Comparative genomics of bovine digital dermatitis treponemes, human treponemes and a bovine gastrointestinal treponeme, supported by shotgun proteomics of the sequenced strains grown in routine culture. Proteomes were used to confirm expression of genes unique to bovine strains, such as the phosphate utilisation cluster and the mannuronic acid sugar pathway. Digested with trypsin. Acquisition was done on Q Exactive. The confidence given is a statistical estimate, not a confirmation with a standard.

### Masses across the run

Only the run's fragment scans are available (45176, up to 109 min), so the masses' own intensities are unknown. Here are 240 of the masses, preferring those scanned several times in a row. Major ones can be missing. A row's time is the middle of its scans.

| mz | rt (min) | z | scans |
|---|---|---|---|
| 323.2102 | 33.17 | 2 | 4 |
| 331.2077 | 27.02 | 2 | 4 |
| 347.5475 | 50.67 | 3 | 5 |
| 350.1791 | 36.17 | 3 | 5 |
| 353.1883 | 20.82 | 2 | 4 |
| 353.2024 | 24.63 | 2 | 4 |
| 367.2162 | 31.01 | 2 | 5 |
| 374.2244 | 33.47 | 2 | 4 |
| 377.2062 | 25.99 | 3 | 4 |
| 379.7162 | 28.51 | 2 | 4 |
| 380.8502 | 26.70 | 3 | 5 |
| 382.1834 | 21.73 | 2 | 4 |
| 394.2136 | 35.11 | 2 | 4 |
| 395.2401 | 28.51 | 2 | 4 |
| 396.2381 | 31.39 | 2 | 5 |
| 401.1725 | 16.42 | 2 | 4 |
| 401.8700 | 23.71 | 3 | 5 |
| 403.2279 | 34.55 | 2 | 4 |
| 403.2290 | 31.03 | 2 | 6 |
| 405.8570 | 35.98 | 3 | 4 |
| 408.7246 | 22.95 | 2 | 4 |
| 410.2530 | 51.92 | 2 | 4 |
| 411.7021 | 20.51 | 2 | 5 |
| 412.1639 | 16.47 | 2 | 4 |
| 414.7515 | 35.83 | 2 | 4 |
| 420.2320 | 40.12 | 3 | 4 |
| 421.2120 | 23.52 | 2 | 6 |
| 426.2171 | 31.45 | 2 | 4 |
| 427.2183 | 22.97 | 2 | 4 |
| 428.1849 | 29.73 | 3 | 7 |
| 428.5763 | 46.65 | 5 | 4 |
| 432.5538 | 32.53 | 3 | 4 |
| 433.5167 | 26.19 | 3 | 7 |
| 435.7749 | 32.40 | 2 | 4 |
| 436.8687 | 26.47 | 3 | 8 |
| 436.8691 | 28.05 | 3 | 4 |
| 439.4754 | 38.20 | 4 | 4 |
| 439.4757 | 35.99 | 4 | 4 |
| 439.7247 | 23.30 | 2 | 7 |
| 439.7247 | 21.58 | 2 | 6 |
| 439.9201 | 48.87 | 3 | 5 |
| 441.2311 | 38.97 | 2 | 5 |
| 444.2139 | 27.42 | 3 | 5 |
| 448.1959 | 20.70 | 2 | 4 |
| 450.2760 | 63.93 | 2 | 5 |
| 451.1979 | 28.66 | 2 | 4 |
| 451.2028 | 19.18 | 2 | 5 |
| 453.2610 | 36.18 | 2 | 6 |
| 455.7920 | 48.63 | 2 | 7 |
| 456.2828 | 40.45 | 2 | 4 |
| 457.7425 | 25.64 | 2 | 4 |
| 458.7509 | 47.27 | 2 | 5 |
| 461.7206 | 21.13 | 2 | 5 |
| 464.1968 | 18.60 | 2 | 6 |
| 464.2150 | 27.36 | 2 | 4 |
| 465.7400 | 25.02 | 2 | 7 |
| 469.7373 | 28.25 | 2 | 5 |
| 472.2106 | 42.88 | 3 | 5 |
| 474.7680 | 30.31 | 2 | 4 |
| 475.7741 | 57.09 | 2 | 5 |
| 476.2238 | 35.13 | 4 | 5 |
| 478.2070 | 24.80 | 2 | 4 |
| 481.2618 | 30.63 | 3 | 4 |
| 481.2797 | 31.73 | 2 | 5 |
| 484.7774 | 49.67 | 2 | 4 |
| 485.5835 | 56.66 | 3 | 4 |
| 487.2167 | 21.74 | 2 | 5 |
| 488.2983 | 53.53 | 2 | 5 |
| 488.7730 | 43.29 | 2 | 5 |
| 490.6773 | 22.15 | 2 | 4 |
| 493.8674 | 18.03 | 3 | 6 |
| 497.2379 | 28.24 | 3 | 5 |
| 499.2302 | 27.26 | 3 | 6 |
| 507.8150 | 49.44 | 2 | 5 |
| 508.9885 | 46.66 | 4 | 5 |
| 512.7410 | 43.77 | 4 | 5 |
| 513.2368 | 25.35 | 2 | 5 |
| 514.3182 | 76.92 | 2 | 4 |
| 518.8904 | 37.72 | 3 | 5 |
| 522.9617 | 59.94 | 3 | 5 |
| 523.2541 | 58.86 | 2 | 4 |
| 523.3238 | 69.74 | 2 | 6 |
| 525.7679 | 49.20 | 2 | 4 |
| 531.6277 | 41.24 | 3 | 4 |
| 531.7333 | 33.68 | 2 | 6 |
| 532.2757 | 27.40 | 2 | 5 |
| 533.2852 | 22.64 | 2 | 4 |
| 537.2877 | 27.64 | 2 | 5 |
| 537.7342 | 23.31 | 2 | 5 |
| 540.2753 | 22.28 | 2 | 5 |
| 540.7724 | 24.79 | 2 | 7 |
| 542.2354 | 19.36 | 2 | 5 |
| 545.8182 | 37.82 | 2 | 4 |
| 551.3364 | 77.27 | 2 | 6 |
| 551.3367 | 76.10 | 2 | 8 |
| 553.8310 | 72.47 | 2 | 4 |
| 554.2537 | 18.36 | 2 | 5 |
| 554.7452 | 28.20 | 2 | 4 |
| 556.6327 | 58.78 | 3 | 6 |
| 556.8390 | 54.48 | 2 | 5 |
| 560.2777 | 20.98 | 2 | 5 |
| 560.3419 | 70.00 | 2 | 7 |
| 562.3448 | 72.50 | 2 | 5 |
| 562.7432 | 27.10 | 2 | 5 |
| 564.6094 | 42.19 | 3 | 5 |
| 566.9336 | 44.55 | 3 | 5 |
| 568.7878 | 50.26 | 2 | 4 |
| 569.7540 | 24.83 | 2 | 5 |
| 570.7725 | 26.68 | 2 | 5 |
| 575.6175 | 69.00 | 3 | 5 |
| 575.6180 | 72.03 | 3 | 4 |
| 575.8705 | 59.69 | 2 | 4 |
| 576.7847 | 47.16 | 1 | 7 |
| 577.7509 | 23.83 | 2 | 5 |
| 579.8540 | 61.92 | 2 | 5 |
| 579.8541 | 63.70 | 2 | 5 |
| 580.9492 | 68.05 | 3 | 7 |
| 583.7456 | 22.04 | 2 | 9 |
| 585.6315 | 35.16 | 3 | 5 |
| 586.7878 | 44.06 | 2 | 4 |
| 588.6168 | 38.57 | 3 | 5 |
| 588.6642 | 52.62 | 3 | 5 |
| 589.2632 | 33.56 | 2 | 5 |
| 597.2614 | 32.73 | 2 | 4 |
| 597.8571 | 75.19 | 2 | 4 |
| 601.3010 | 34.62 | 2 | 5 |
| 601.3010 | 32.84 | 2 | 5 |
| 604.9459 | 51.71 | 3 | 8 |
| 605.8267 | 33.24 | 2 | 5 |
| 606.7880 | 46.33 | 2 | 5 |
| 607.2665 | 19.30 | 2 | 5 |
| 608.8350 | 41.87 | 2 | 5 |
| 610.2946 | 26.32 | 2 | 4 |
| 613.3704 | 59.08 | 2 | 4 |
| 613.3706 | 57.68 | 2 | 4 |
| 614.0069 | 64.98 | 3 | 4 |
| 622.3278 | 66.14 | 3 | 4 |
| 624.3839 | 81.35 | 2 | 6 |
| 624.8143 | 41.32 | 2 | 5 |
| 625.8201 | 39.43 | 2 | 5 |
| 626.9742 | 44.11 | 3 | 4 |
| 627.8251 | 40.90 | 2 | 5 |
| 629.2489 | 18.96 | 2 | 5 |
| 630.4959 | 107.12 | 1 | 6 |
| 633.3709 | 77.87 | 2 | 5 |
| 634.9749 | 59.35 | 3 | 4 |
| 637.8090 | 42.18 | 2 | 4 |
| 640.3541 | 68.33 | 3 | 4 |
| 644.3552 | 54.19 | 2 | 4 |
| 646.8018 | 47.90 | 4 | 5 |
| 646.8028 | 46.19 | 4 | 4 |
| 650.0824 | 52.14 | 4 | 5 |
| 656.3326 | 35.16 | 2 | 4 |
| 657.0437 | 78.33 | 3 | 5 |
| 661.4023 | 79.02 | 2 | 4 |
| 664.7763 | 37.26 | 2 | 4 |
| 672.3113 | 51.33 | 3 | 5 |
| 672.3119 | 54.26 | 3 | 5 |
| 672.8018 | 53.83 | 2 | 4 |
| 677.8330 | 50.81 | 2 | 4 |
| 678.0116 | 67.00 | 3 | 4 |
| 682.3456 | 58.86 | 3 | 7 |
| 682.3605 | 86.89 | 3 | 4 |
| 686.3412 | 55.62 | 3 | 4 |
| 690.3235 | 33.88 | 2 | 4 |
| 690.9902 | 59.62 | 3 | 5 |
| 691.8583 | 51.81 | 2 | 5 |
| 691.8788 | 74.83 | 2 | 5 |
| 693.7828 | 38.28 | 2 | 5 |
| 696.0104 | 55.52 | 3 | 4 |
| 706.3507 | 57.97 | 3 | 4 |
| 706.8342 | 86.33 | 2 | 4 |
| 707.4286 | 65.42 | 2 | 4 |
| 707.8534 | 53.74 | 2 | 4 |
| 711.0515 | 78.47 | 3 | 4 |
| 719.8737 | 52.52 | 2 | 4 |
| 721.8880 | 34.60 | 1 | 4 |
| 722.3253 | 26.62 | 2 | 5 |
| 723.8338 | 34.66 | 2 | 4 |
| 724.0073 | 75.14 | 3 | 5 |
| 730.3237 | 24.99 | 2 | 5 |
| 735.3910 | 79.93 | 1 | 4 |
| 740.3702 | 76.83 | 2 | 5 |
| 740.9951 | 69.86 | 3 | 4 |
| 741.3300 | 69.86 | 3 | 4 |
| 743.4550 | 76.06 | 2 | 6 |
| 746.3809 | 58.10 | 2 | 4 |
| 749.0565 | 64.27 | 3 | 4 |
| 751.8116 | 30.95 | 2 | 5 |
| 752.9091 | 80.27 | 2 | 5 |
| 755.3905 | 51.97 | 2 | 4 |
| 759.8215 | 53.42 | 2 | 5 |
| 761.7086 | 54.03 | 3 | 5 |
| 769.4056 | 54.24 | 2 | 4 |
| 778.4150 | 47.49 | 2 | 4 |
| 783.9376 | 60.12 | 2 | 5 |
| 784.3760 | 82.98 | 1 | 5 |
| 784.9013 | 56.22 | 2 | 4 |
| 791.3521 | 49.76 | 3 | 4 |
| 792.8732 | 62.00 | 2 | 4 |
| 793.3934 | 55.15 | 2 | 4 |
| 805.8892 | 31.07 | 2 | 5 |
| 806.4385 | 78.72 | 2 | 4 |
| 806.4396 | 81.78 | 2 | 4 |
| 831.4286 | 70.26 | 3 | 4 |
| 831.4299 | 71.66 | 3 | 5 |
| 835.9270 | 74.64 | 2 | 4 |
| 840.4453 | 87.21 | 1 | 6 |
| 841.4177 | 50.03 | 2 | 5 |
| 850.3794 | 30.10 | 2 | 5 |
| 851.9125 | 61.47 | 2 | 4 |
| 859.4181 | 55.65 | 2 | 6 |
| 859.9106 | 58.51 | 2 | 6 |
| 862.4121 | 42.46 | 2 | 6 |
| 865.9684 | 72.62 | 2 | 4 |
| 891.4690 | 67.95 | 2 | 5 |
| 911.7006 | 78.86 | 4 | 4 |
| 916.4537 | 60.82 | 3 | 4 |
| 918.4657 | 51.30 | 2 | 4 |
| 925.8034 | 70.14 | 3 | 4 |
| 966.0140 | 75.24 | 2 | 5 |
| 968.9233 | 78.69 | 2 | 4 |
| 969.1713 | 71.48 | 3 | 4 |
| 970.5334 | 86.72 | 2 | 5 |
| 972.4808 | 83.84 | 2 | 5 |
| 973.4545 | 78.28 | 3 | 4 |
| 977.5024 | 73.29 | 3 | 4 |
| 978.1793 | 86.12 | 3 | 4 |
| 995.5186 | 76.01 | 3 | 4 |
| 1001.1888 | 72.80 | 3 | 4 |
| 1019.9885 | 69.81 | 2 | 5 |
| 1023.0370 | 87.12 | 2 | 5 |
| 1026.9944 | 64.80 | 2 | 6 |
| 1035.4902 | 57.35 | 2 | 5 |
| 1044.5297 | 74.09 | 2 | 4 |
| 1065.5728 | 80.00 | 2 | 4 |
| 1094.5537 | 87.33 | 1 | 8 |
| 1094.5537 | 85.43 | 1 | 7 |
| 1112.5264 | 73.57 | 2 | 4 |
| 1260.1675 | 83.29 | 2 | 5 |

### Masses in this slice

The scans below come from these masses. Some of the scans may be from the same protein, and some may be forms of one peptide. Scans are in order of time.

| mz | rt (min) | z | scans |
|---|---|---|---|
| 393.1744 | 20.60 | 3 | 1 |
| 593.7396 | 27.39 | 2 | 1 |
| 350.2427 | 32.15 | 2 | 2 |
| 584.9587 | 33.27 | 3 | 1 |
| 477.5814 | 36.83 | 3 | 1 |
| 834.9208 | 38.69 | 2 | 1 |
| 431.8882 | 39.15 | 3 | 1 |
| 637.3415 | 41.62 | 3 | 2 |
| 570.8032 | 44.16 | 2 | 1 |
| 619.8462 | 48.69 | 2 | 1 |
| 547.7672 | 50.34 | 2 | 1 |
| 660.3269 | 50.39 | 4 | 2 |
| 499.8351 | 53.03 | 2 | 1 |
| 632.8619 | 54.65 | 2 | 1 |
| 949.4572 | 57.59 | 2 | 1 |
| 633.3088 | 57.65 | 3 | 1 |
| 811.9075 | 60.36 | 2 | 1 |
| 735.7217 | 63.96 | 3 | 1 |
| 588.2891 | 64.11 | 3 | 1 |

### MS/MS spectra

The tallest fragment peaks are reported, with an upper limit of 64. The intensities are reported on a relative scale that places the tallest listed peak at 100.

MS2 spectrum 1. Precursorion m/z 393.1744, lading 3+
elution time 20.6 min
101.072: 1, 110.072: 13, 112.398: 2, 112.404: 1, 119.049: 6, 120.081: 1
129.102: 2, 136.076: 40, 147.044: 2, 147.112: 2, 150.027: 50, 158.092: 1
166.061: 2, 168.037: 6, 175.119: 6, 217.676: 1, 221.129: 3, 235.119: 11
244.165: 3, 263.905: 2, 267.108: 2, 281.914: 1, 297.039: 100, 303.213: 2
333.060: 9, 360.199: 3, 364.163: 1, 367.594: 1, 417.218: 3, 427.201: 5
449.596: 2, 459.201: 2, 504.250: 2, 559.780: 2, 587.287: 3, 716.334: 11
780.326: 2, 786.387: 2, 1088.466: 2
Match: YPHEM(ox)SGGQR - near certain
Source protein: Oligopeptide ABC transporter ATPase (ykfD, S5ZPN4, Treponema pedis)
Identified fragments:
ion	m/z
immonium H	110.072
immonium Y	136.076
y1-NH3	158.092
y1	175.119
y3	360.199
internal-PHE	364.163
y4	417.218
y8-CH4SO^2+	427.201
y8^2+	459.201
y5	504.250
y6-CH4SO	587.287
y7-CH4SO	716.334
y7	780.326

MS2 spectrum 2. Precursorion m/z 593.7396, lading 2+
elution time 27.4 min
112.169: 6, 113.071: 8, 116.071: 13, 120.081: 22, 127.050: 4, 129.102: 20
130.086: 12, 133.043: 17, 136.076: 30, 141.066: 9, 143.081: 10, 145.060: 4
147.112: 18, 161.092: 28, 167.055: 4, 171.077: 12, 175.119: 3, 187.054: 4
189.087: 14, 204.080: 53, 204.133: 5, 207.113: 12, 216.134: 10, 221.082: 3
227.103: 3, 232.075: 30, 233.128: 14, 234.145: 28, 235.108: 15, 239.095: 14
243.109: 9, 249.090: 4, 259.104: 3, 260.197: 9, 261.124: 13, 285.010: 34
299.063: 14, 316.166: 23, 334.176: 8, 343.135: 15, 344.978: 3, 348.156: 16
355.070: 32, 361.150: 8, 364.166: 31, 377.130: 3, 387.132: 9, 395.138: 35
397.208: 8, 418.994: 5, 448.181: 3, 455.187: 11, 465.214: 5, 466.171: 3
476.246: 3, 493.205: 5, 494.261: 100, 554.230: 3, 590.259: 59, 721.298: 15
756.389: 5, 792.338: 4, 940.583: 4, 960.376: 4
Match: C(cam)AYAMPEC(cam)GK - near certain
Source protein: Oligopeptide ABC transporter ATPase (ykfD, S5ZPN4, Treponema pedis)
Identified fragments:
ion	m/z
y1-H2O	129.102
y1-NH3	130.086
a1	133.043
immonium Y	136.076
y1	147.112
a2	204.080
y2	204.133
b2	232.075
y6^2+	361.150
y3	364.166
b3-H2O	377.130
internal-PEC(cam)	387.132
b3	395.138
b4	466.171
y4	493.205
y5	590.259
y6	721.298
y7	792.338

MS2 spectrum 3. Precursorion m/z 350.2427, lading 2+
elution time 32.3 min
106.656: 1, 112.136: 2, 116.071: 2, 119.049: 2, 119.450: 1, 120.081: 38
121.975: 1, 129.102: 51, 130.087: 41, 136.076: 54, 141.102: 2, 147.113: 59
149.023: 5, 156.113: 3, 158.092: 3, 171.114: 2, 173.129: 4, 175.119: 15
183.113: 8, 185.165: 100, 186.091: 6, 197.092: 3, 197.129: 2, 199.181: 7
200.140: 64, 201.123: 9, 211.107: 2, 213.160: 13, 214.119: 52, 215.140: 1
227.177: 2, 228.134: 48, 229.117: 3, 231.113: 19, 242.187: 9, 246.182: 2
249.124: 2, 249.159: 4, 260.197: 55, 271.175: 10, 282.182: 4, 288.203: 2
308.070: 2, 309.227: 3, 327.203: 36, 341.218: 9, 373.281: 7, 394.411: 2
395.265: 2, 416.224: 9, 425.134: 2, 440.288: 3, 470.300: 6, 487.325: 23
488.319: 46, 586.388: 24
Match: LVGGLIK - likely
Source protein: YD repeat-containing protein (TPE_1575, S5ZV31, Treponema pedis), if the peptide is right
Identified fragments:
ion	m/z
y1-H2O	129.102
y1-NH3	130.087
y1	147.113
internal-GL	171.114
a2	185.165
internal-LI-CO	199.181
b2	213.160
internal-VGG	214.119
internal-LI	227.177
internal-GGL	228.134
a3	242.187
y2	260.197
b4	327.203
internal-GGLI	341.218
y3	373.281
b5	440.288
y5-NH3	470.300
y5	487.325
y6	586.388

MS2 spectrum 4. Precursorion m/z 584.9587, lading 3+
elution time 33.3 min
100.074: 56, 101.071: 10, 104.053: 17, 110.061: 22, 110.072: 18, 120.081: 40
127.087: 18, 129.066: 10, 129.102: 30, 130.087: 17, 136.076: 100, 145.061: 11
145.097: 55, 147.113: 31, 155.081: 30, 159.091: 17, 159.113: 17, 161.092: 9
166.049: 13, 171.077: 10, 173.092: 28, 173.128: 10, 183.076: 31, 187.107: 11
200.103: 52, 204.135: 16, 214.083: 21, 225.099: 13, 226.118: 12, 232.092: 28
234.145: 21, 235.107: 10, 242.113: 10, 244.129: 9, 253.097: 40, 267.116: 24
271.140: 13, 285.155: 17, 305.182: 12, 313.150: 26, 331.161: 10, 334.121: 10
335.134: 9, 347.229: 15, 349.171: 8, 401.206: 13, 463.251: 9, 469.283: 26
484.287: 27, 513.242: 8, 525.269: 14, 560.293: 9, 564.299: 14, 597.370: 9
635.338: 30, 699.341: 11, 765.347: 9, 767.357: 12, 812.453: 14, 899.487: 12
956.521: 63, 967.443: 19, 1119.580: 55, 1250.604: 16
Match: ATSGSVMYGSTNIHSLK - near certain
Source protein: Oligopeptide ABC transporter ATPase (ykfD, S5ZPN4, Treponema pedis)
Identified fragments:
ion	m/z
immonium M	104.053
immonium H	110.072
y1-H2O	129.102
y1-NH3	130.087
immonium Y	136.076
a2	145.097
y1	147.113
b2-H2O	155.081
b2	173.092
internal-SGS-H2O	214.083
internal-GSV-H2O	226.118
internal-SGS	232.092
b3-H2O	242.113
internal-GSV	244.129
internal-SGSV	331.161
y3	347.229
y4	484.287
y10^2+	560.293
y5	597.370
y7	812.453
y8	899.487
y9	956.521
y10	1119.580
y11	1250.604

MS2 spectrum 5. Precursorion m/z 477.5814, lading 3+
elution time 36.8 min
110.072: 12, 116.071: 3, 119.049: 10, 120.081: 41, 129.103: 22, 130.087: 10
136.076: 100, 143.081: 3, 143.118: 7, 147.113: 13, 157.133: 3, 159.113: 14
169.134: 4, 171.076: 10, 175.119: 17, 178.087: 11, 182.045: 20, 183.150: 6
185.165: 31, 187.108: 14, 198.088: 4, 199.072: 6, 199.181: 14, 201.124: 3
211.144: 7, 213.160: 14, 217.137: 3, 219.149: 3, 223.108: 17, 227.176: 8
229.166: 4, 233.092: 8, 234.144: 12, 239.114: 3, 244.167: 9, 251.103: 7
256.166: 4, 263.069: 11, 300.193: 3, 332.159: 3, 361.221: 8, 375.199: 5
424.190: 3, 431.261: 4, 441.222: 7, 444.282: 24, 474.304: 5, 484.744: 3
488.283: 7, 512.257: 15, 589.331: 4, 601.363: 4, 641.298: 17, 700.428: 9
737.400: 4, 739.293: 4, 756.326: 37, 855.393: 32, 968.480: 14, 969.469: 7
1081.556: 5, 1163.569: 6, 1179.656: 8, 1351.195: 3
Match: YSVILVDEAHER - near certain
Source protein: ATP-dependent helicase HrpA (TPE_0463, S6A7Z8, Treponema pedis)
Identified fragments:
ion	m/z
immonium H	110.072
immonium Y	136.076
internal-SV-CO	159.113
y1	175.119
internal-VI-CO	185.165
internal-SV	187.108
internal-IL-CO	199.181
internal-VI	213.160
a2	223.108
internal-IL	227.176
b2-H2O	233.092
b2	251.103
internal-SVI	300.193
b3-H2O	332.159
y3-NH3	424.190
y3	441.222
y8^2+	484.744
y4	512.257
y5	641.298
y6-NH3	739.293
y6	756.326
y7	855.393
y8	968.480
y9	1081.556

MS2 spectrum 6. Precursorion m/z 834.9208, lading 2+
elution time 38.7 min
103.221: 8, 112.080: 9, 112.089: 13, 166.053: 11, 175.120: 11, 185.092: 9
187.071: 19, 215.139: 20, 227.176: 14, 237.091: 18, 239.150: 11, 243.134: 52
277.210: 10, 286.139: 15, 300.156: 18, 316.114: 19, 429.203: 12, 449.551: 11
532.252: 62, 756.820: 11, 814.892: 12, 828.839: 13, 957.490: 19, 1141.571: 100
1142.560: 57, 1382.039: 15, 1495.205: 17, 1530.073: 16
Match: LEGEVPSPINTPAGC(cam)K - very likely
Source protein: Oligopeptide ABC transporter ATPase (ykfD, S5ZPN4, Treponema pedis)
Identified fragments:
ion	m/z
internal-PS	185.092
internal-EG	187.071
a2	215.139
b2	243.134
internal-GEV	286.139
b3	300.156
internal-EGE	316.114
b4	429.203
y5	532.252
y9	957.490
y11	1141.571

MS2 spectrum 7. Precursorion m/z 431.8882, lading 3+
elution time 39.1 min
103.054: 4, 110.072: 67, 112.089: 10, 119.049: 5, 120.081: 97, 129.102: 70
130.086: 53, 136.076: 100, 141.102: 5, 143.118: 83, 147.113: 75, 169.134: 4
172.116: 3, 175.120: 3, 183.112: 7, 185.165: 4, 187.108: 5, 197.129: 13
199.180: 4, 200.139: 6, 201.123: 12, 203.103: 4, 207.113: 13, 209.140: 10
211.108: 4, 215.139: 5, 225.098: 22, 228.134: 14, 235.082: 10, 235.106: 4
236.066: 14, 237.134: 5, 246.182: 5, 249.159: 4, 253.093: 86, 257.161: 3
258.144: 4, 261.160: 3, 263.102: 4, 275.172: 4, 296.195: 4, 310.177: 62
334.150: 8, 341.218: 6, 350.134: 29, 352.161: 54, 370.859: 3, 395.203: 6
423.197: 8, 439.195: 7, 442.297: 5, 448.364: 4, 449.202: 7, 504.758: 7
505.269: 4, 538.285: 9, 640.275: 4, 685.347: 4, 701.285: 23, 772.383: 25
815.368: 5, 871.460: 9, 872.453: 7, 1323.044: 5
Match: AVDHVSFDIYK - near certain
Source protein: Oligopeptide ABC transporter ATPase (ykfD, S5ZPN4, Treponema pedis)
Identified fragments:
ion	m/z
immonium H	110.072
immonium F	120.081
y1-H2O	129.102
y1-NH3	130.086
immonium Y	136.076
a2	143.118
y1	147.113
internal-VS	187.108
internal-SF-CO	207.113
internal-HV-CO	209.140
internal-DH-CO	225.098
internal-SF	235.106
internal-HV	237.134
internal-DH	253.093
a3	258.144
internal-FD	263.102
y2	310.177
internal-SFD	350.134
internal-VDH	352.161
a4	395.203
b4	423.197
internal-DHVS	439.195
internal-VSFD	449.202
y8^2+	504.758
y4	538.285
y5	685.347
y6	772.383
y7	871.460

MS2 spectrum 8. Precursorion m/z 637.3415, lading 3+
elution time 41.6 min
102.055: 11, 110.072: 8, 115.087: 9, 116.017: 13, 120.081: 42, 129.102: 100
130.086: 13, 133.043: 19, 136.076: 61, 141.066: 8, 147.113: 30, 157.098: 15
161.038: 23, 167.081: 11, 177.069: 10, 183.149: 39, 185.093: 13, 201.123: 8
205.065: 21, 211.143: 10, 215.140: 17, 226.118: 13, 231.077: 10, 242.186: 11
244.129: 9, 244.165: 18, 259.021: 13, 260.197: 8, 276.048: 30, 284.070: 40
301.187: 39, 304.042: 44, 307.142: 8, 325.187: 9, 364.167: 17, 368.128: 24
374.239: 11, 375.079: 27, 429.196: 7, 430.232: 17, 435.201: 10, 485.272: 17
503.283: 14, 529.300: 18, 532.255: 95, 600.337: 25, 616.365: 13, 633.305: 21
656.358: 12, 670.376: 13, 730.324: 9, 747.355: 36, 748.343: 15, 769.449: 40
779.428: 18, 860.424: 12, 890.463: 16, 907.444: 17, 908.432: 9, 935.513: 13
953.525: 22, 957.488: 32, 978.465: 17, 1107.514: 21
Against scan 6, this peptide measures about 241.18 Da heavier. Shared peaks include that scan's y5 and y9. Moved by the same mass: scan 6's b4 to 670.376 (b6 here).
Match: IKLEGEVPSPINTPAGC(cam)K - near certain
Source protein: Oligopeptide ABC transporter ATPase (ykfD, S5ZPN4, Treponema pedis)
Identified fragments:
ion	m/z
immonium E	102.055
y1-H2O	129.102
y1-NH3	130.086
immonium C(cam)	133.043
y1	147.113
internal-PAG	226.118
b2	242.186
y2	307.142
internal-PIN	325.187
y3	364.167
internal-LEGE	429.196
y4	435.201
y5	532.255
y6	633.305
b6	670.376
y7-NH3	730.324
y7	747.355
b7	769.449
y8	860.424
y17-NH3^2+	890.463
b9-H2O	935.513
b9	953.525
y9	957.488
Probable second peptide in the scan: M(ox)GYQYIENLK, 2+, precursor 637.81. Ions: b2 205.065, y2 260.197, b3 368.128, y3 374.239, y4 503.283, y5 616.365, y6 779.428

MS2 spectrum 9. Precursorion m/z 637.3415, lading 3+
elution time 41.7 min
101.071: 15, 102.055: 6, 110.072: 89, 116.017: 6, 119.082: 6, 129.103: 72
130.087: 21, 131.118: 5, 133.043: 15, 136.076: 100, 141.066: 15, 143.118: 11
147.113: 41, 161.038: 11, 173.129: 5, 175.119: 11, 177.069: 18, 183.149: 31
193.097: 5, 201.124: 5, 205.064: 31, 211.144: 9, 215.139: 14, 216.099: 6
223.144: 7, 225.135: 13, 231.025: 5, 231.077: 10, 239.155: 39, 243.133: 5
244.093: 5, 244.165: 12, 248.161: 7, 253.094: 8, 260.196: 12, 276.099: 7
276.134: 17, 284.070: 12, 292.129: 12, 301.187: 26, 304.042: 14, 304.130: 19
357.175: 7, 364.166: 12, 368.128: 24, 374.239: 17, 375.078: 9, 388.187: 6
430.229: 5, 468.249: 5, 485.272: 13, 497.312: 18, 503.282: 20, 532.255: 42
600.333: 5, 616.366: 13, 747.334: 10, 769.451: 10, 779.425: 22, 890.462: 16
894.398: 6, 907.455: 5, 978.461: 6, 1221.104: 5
Same precursor as scan 8 and at about the same time. Recurring here: that scan's b7, y1, y3 and y5.
Match: IKLEGEVPSPINTPAGC(cam)K - very likely
Source protein: Oligopeptide ABC transporter ATPase (ykfD, S5ZPN4, Treponema pedis)
Identified fragments:
ion	m/z
immonium E	102.055
y1-H2O	129.103
y1-NH3	130.087
immonium C(cam)	133.043
y1	147.113
y3	364.166
y5	532.255
y7	747.334
b7	769.451
y17-NH3^2+	890.462
Probable second peptide in the scan: M(ox)GYQYIENLK, 2+, precursor 637.81. Ions: b2 205.064, y2 260.196, b3 368.128, y3 374.239, y4 503.282, y5 616.366

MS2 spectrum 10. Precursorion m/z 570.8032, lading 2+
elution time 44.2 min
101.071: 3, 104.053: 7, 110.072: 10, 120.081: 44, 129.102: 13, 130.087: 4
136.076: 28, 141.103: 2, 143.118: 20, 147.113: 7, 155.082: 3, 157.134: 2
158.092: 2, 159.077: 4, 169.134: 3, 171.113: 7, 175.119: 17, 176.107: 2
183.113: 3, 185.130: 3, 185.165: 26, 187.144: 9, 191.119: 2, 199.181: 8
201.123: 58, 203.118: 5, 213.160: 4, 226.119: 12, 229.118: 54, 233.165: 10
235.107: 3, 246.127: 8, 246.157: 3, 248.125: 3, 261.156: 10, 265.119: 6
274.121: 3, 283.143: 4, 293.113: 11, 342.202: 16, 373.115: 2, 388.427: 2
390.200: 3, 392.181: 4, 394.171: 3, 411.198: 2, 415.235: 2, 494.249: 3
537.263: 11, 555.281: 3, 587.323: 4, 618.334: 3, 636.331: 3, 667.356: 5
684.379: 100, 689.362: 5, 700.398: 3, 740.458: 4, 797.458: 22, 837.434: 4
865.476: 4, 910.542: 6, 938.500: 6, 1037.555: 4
Match: LVYEVFENK - likely
Source protein: Putative mRNA interferase YoeB (TPE_1852, S6A4C3, Treponema pedis), if the peptide is right
Identified fragments:
ion	m/z
immonium F	120.081
y1-H2O	129.102
y1-NH3	130.087
immonium Y	136.076
y1	147.113
a2	185.165
b2	213.160
y2	261.156
y3	390.200
internal-VYE	392.181
y4	537.263
y5-H2O	618.334
y5	636.331
Probable second peptide in the scan: DIIIPQANVR, 2+, precursor 569.83. Ions: y1 175.119, b2 229.118, b3 342.202, y5 587.323, y6 684.379, y7 797.458, b8 865.476, y8 910.542

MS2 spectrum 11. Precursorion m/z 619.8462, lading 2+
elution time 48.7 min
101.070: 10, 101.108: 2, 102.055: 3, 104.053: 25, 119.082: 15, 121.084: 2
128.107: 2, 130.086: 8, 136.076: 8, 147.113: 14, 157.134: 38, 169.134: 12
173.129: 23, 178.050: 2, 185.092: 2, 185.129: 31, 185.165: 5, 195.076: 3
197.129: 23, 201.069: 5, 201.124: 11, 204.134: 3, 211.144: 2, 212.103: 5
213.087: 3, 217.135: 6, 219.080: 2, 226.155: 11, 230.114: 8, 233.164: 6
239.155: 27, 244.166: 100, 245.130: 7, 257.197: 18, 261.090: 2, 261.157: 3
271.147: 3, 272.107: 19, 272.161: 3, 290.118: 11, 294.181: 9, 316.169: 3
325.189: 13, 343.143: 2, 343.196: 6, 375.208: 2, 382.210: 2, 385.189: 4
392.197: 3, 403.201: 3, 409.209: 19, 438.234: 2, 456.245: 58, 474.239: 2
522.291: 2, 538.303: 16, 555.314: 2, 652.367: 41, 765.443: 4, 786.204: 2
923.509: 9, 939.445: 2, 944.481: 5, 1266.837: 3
Match: ALMSAIPVPDPK - near certain
Source protein: Oligopeptide ABC transporter ATPase (ykfD, S5ZPN4, Treponema pedis)
Identified fragments:
ion	m/z
immonium K	101.108
immonium M	104.053
y1-NH3	130.086
y1	147.113
a2	157.134
internal-PV-CO	169.134
internal-PD-CO	185.092
b2	185.129
internal-PV	197.129
internal-MS-H2O	201.069
internal-IP	211.144
internal-PD	213.087
internal-LM-CO	217.135
internal-MS	219.080
y2-H2O	226.155
y2	244.166
internal-LM	245.130
internal-MSA-H2O	272.107
internal-SAI	272.161
internal-MSA	290.118
internal-PVP	294.181
b3	316.169
a4	375.208
b4-H2O	385.189
b4	403.201
internal-PVPD	409.209
y4-H2O	438.234
y4	456.245
b5	474.239
y5	555.314
y6	652.367
y7	765.443

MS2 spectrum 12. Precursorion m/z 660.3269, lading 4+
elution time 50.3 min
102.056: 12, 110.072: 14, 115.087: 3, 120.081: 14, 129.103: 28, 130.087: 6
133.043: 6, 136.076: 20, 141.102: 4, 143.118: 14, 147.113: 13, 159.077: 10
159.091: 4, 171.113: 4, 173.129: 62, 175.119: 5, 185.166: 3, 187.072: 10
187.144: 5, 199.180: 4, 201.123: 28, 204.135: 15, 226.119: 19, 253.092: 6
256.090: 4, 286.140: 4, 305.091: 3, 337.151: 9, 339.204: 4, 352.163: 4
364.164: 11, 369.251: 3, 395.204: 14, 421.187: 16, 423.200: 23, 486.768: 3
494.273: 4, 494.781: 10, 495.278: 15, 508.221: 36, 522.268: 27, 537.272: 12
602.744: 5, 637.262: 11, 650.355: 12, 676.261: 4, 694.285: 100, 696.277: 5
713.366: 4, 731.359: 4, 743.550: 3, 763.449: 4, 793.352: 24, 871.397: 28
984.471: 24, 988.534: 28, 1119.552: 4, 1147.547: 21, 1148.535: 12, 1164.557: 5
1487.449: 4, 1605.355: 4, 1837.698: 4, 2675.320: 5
Match: AVDHVSFDIYKGETLGIVGESGC(cam)GK - near certain
Source protein: Oligopeptide ABC transporter ATPase (ykfD, S5ZPN4, Treponema pedis)
Identified fragments:
ion	m/z
immonium E	102.056
immonium H	110.072
immonium F	120.081
y1-H2O	129.103
y1-NH3	130.087
immonium C(cam)	133.043
immonium Y	136.076
a2	143.118
y1	147.113
internal-GE-CO	159.077
b2	171.113
internal-GE	187.072
y2	204.135
internal-DH	253.092
b3	286.140
internal-SGC(cam)	305.091
internal-VDH	352.163
y3	364.164
a4	395.204
y4	421.187
b4	423.200
a5	494.273
y5	508.221
b5	522.268
y6	637.262
y7	694.285
b13^2+	731.359
y8	793.352
b8	871.397
b9	984.471
a10	1119.552
b10	1147.547

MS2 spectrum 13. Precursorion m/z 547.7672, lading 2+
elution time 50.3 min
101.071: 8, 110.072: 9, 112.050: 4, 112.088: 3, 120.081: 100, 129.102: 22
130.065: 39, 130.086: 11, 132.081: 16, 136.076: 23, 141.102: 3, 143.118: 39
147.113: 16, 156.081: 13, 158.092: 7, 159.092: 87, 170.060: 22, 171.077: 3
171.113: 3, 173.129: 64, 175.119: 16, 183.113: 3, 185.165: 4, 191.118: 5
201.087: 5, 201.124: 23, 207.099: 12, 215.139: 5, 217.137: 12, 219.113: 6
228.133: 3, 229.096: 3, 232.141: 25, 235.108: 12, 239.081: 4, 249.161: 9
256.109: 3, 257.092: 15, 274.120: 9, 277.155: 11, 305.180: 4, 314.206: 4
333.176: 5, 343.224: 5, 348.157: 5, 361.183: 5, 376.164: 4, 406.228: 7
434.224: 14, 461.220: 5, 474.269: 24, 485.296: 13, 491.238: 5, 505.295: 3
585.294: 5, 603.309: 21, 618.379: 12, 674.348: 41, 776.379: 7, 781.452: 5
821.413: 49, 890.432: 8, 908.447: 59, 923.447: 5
Match: WSFAEIEGR - near certain
Source protein: Uncharacterized protein (TPE_1933, S5ZP62, Treponema pedis)
Identified fragments:
ion	m/z
immonium R-NH3	112.088
immonium F	120.081
y1-NH3	158.092
immonium W	159.092
y1	175.119
internal-FA-CO	191.118
internal-AE	201.087
internal-FA	219.113
y2	232.141
internal-SF	235.108
b2-H2O	256.109
b2	274.120
internal-FAE	348.157
y3	361.183
y4	474.269
y5-H2O	585.294
y5	603.309
y6	674.348
y7	821.413
y8-H2O	890.432
y8	908.447
Probable second peptide in the scan: SILYLVTSAK, 2+, precursor 547.83. Ions: y1 147.113, b2 201.124, y3 305.180, b3 314.206, y4 406.228, y5 505.295, y6 618.379, y7 781.452

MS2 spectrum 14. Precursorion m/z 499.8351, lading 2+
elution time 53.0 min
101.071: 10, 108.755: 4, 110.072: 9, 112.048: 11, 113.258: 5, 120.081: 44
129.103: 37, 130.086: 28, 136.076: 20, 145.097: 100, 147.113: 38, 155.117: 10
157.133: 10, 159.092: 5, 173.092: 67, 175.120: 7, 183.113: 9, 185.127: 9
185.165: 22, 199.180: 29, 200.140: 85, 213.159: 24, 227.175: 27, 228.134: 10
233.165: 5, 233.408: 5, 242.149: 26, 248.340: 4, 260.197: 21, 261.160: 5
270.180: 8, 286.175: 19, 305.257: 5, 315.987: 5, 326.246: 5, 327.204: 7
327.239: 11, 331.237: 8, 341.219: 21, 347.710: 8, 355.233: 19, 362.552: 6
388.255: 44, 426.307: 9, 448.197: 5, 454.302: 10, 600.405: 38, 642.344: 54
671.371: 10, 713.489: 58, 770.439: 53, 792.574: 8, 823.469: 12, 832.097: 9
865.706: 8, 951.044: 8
Match: TAILVLGALK - near certain
Source protein: Uncharacterized protein (TPE_1933, S5ZP62, Treponema pedis)
Identified fragments:
ion	m/z
y1-H2O	129.103
y1-NH3	130.086
a2	145.097
y1	147.113
b2	173.092
internal-LGA	242.149
y2	260.197
internal-VLG	270.180
b3	286.175
internal-ILV	326.246
y3	331.237
internal-VLGA	341.219
internal-LGAL	355.233
y4	388.255
y6	600.405
y7	713.489

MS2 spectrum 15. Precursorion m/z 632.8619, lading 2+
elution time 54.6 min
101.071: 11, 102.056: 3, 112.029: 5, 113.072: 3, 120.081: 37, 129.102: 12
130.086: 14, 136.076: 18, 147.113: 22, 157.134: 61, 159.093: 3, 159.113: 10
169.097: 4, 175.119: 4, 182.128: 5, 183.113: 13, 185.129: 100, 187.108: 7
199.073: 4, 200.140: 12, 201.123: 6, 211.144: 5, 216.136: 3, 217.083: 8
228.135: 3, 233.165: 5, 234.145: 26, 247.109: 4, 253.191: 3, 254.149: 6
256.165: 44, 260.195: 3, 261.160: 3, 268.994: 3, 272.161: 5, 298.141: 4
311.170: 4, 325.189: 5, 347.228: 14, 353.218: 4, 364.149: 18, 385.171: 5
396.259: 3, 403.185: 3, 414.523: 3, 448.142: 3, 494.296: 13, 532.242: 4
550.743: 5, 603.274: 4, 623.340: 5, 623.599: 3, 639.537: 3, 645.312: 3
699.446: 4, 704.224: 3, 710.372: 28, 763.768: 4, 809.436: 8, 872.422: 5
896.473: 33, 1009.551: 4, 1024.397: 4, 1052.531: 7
Match: IAALSVSEFISK - near certain
Source protein: ATP-dependent helicase HrpA (TPE_0463, S6A7Z8, Treponema pedis)
Identified fragments:
ion	m/z
immonium E	102.056
immonium F	120.081
y1-H2O	129.102
y1-NH3	130.086
y1	147.113
a2	157.134
internal-SV-CO	159.113
internal-SV-H2O	169.097
internal-LS-H2O	183.113
b2	185.129
internal-SV	187.108
internal-SE-H2O	199.073
internal-LS	201.123
y2-H2O	216.136
internal-SE	217.083
internal-FI-CO	233.165
y2	234.145
internal-ALS-H2O	254.149
b3	256.165
internal-FI	261.160
internal-ALS	272.161
y3	347.228
internal-SEF	364.149
internal-SVSE	403.185
y4	494.296
y5	623.340
y6	710.372
y7	809.436
y8	896.473
y9	1009.551

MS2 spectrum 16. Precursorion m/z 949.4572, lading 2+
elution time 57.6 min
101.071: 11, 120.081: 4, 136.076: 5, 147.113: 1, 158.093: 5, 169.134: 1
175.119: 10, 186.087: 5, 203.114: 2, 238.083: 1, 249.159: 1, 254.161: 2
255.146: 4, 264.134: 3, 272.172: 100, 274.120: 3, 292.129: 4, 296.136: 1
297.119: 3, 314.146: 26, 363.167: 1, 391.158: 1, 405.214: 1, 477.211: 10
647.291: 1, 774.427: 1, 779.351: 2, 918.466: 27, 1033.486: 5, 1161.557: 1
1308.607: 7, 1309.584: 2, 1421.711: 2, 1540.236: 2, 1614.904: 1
Match: NAQYIFQDPYASLDPR - near certain
Source protein: Oligopeptide ABC transporter ATPase (ykfD, S5ZPN4, Treponema pedis)
Identified fragments:
ion	m/z
immonium Q	101.071
immonium F	120.081
immonium Y	136.076
a2	158.093
y1	175.119
b2	186.087
y2-H2O	254.161
y2-NH3	255.146
internal-QY-CO	264.134
y2	272.172
internal-QY	292.129
b3-H2O	296.136
b3-NH3	297.119
b3	314.146
internal-AQY	363.167
internal-FQD	391.158
internal-QYI	405.214
b4	477.211
y8	918.466
y9	1033.486
y10	1161.557
y11	1308.607
y12	1421.711

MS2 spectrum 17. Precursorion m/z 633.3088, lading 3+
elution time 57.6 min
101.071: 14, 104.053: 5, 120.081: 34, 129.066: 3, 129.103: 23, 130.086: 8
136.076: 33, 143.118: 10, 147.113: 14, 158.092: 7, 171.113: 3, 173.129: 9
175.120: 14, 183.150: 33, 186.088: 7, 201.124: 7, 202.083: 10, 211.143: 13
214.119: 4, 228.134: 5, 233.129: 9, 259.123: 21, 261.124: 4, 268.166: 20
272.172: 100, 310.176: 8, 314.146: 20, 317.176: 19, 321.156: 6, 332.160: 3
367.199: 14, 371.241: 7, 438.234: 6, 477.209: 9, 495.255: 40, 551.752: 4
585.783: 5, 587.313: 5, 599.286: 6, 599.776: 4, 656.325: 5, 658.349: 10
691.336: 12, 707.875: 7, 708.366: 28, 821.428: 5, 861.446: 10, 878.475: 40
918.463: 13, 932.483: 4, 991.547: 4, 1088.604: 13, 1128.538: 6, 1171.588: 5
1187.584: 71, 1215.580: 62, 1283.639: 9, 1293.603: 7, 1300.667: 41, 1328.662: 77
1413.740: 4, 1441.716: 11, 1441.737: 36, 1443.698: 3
The same neutral mass as scan 16, in a different charge state and at about the same time. Recurring here: that scan's b2, b3, b4, y1, y2 and y8.
Match: NAQYIFQDPYASLDPR - near certain
Source protein: Oligopeptide ABC transporter ATPase (ykfD, S5ZPN4, Treponema pedis)
Identified fragments:
ion	m/z
immonium Q	101.071
immonium F	120.081
immonium Y	136.076
a2	158.092
y1	175.120
b2	186.088
y2	272.172
b3	314.146
internal-PYA	332.160
b4	477.209
y5	587.313
y6	658.349
y7	821.428
y8	918.463
b11-H2O	1293.603

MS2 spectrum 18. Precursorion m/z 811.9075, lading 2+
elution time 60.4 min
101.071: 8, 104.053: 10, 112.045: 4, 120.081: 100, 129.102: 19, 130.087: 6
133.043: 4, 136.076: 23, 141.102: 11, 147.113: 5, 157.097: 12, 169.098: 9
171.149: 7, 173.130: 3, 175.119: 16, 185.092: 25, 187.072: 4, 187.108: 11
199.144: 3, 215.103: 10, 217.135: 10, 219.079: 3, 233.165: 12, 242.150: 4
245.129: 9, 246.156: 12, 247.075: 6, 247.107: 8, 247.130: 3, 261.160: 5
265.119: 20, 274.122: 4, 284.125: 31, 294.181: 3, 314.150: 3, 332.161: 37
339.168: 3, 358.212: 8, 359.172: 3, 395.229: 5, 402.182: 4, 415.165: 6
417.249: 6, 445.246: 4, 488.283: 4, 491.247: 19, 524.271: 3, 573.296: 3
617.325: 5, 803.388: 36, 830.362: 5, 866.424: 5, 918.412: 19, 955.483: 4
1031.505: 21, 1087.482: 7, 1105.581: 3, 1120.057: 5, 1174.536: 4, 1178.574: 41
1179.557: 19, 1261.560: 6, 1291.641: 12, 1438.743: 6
Match: SPFIFIDGEEIEAR - near certain
Source protein: ATP-dependent helicase HrpA (TPE_0463, S6A7Z8, Treponema pedis)
Identified fragments:
ion	m/z
immonium F	120.081
a2	157.097
y1	175.119
b2	185.092
internal-GE	187.072
internal-PF-CO	217.135
internal-FI-CO	233.165
internal-PF	245.129
y2	246.156
internal-FI	261.160
b3-H2O	314.150
b3	332.161
internal-PFI	358.212
a4	417.249
b4	445.246
y4	488.283
y5	617.325
y7	803.388
y8	918.412
y9	1031.505
y10	1178.574
y11	1291.641
y12	1438.743

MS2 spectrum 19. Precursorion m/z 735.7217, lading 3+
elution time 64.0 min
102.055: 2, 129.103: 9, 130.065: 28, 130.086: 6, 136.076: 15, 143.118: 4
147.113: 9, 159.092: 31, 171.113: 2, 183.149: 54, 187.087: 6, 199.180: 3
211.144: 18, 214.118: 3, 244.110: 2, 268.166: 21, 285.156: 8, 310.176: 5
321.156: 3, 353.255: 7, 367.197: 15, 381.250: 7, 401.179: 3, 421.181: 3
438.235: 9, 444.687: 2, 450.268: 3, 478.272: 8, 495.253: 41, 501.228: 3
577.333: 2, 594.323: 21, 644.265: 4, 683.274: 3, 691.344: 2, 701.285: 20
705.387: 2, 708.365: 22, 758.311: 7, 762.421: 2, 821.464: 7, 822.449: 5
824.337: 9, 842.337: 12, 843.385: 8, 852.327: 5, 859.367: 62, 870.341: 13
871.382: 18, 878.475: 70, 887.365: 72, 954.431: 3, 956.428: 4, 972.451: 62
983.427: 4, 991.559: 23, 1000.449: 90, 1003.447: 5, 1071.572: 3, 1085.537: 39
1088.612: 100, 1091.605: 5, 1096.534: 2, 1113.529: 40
Match: REQ(deam)SLLHLIKNDNFGAGYK as its M+1 isotope - toss-up
Source protein: Uncharacterized protein (TPE_1933, S5ZP62, Treponema pedis), if the peptide is right
Identified fragments:
ion	m/z
immonium E	102.055
y1-H2O	129.103
y1-NH3	130.086
immonium Y	136.076
y1	147.113
y2	310.176
y3	367.197
y4	438.235
y5	495.253
y8	871.382
b9	1091.605
y10	1113.529

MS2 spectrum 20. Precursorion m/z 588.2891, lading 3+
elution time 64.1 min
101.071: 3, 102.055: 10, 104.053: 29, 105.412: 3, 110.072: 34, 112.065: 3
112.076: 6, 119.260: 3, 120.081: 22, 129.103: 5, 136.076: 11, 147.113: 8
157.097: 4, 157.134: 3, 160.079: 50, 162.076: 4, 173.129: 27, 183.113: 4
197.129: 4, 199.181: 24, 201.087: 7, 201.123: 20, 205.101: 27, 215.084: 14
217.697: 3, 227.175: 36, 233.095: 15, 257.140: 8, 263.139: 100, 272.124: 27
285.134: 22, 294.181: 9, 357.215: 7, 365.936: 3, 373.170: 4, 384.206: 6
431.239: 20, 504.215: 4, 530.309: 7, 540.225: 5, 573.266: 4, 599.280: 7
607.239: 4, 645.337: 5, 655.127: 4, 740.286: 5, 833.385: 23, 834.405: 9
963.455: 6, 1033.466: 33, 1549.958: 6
Match: MTVGDIIAEGMDVHFK - near certain
Source protein: Oligopeptide ABC transporter ATPase (ykfD, S5ZPN4, Treponema pedis)
Identified fragments:
ion	m/z
immonium E	102.055
immonium M	104.053
immonium H	110.072
immonium F	120.081
y1-H2O	129.103
y1	147.113
a2	205.101
b2-H2O	215.084
b2	233.095
y4-NH3^2+	257.140
internal-VGD	272.124
y2	294.181
internal-TVGD	373.170
y3	431.239
b5	504.215
y4	530.309
b6-H2O	599.280
y5	645.337
y7	833.385
y9	1033.466

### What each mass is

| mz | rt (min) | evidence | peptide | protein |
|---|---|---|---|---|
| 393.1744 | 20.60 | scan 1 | YPHEM(ox)SGGQR | ykfD |
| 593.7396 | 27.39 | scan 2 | C(cam)AYAMPEC(cam)GK | ykfD |
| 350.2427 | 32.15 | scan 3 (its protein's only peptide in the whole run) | LVGGLIK (uncertain) | YD repeat-containing protein (S5ZV31), if the peptide is right (rests on one peptide) |
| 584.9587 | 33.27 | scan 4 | ATSGSVMYGSTNIHSLK | ykfD |
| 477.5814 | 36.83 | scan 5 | YSVILVDEAHER | ATP-dependent helicase HrpA (S6A7Z8) |
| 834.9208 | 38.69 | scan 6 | LEGEVPSPINTPAGC(cam)K | ykfD |
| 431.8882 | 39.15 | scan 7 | AVDHVSFDIYK | ykfD |
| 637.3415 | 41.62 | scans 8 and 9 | IKLEGEVPSPINTPAGC(cam)K | ykfD |
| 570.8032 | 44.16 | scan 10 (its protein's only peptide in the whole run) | LVYEVFENK (uncertain) | Putative mRNA interferase YoeB (S6A4C3), if the peptide is right (rests on one peptide) |
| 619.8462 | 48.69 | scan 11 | ALMSAIPVPDPK | ykfD |
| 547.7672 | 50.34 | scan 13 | WSFAEIEGR | Uncharacterized protein (S5ZP62) |
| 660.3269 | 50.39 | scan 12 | AVDHVSFDIYKGETLGIVGESGC(cam)GK | ykfD |
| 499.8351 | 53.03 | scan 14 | TAILVLGALK | Uncharacterized protein (S5ZP62) |
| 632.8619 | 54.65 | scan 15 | IAALSVSEFISK | ATP-dependent helicase HrpA (S6A7Z8) |
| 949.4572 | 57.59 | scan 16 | NAQYIFQDPYASLDPR | ykfD |
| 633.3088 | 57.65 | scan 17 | NAQYIFQDPYASLDPR | ykfD |
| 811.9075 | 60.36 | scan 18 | SPFIFIDGEEIEAR | ATP-dependent helicase HrpA (S6A7Z8) |
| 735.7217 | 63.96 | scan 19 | REQ(deam)SLLHLIKNDNFGAGYK as its M+1 isotope (uncertain) | Uncharacterized protein (S5ZP62), if the peptide is right |
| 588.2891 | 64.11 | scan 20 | MTVGDIIAEGMDVHFK | ykfD |

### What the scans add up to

- Scans 1, 2, 4, 6, 7, 8, 9, 11, 12, 16, 17 and 20: 10 peptides of Oligopeptide ABC transporter ATPase (ykfD, S5ZPN4, Treponema pedis). These scans cover residues 28-52, 65-81, 91-122, 149-158, 251-262, 270-287 and 292-301 of its 322 residues.
- Scans 5, 15 and 18: 3 peptides of ATP-dependent helicase HrpA (TPE_0463, S6A7Z8, Treponema pedis). These scans cover residues 62-73, 128-139 and 471-484 of its 851 residues.
- Scans 13 and 14: 2 peptides of Uncharacterized protein (TPE_1933, S5ZP62, Treponema pedis). These scans cover residues 151-159 and 222-231 of its 271 residues. Scan 19 may belong here too.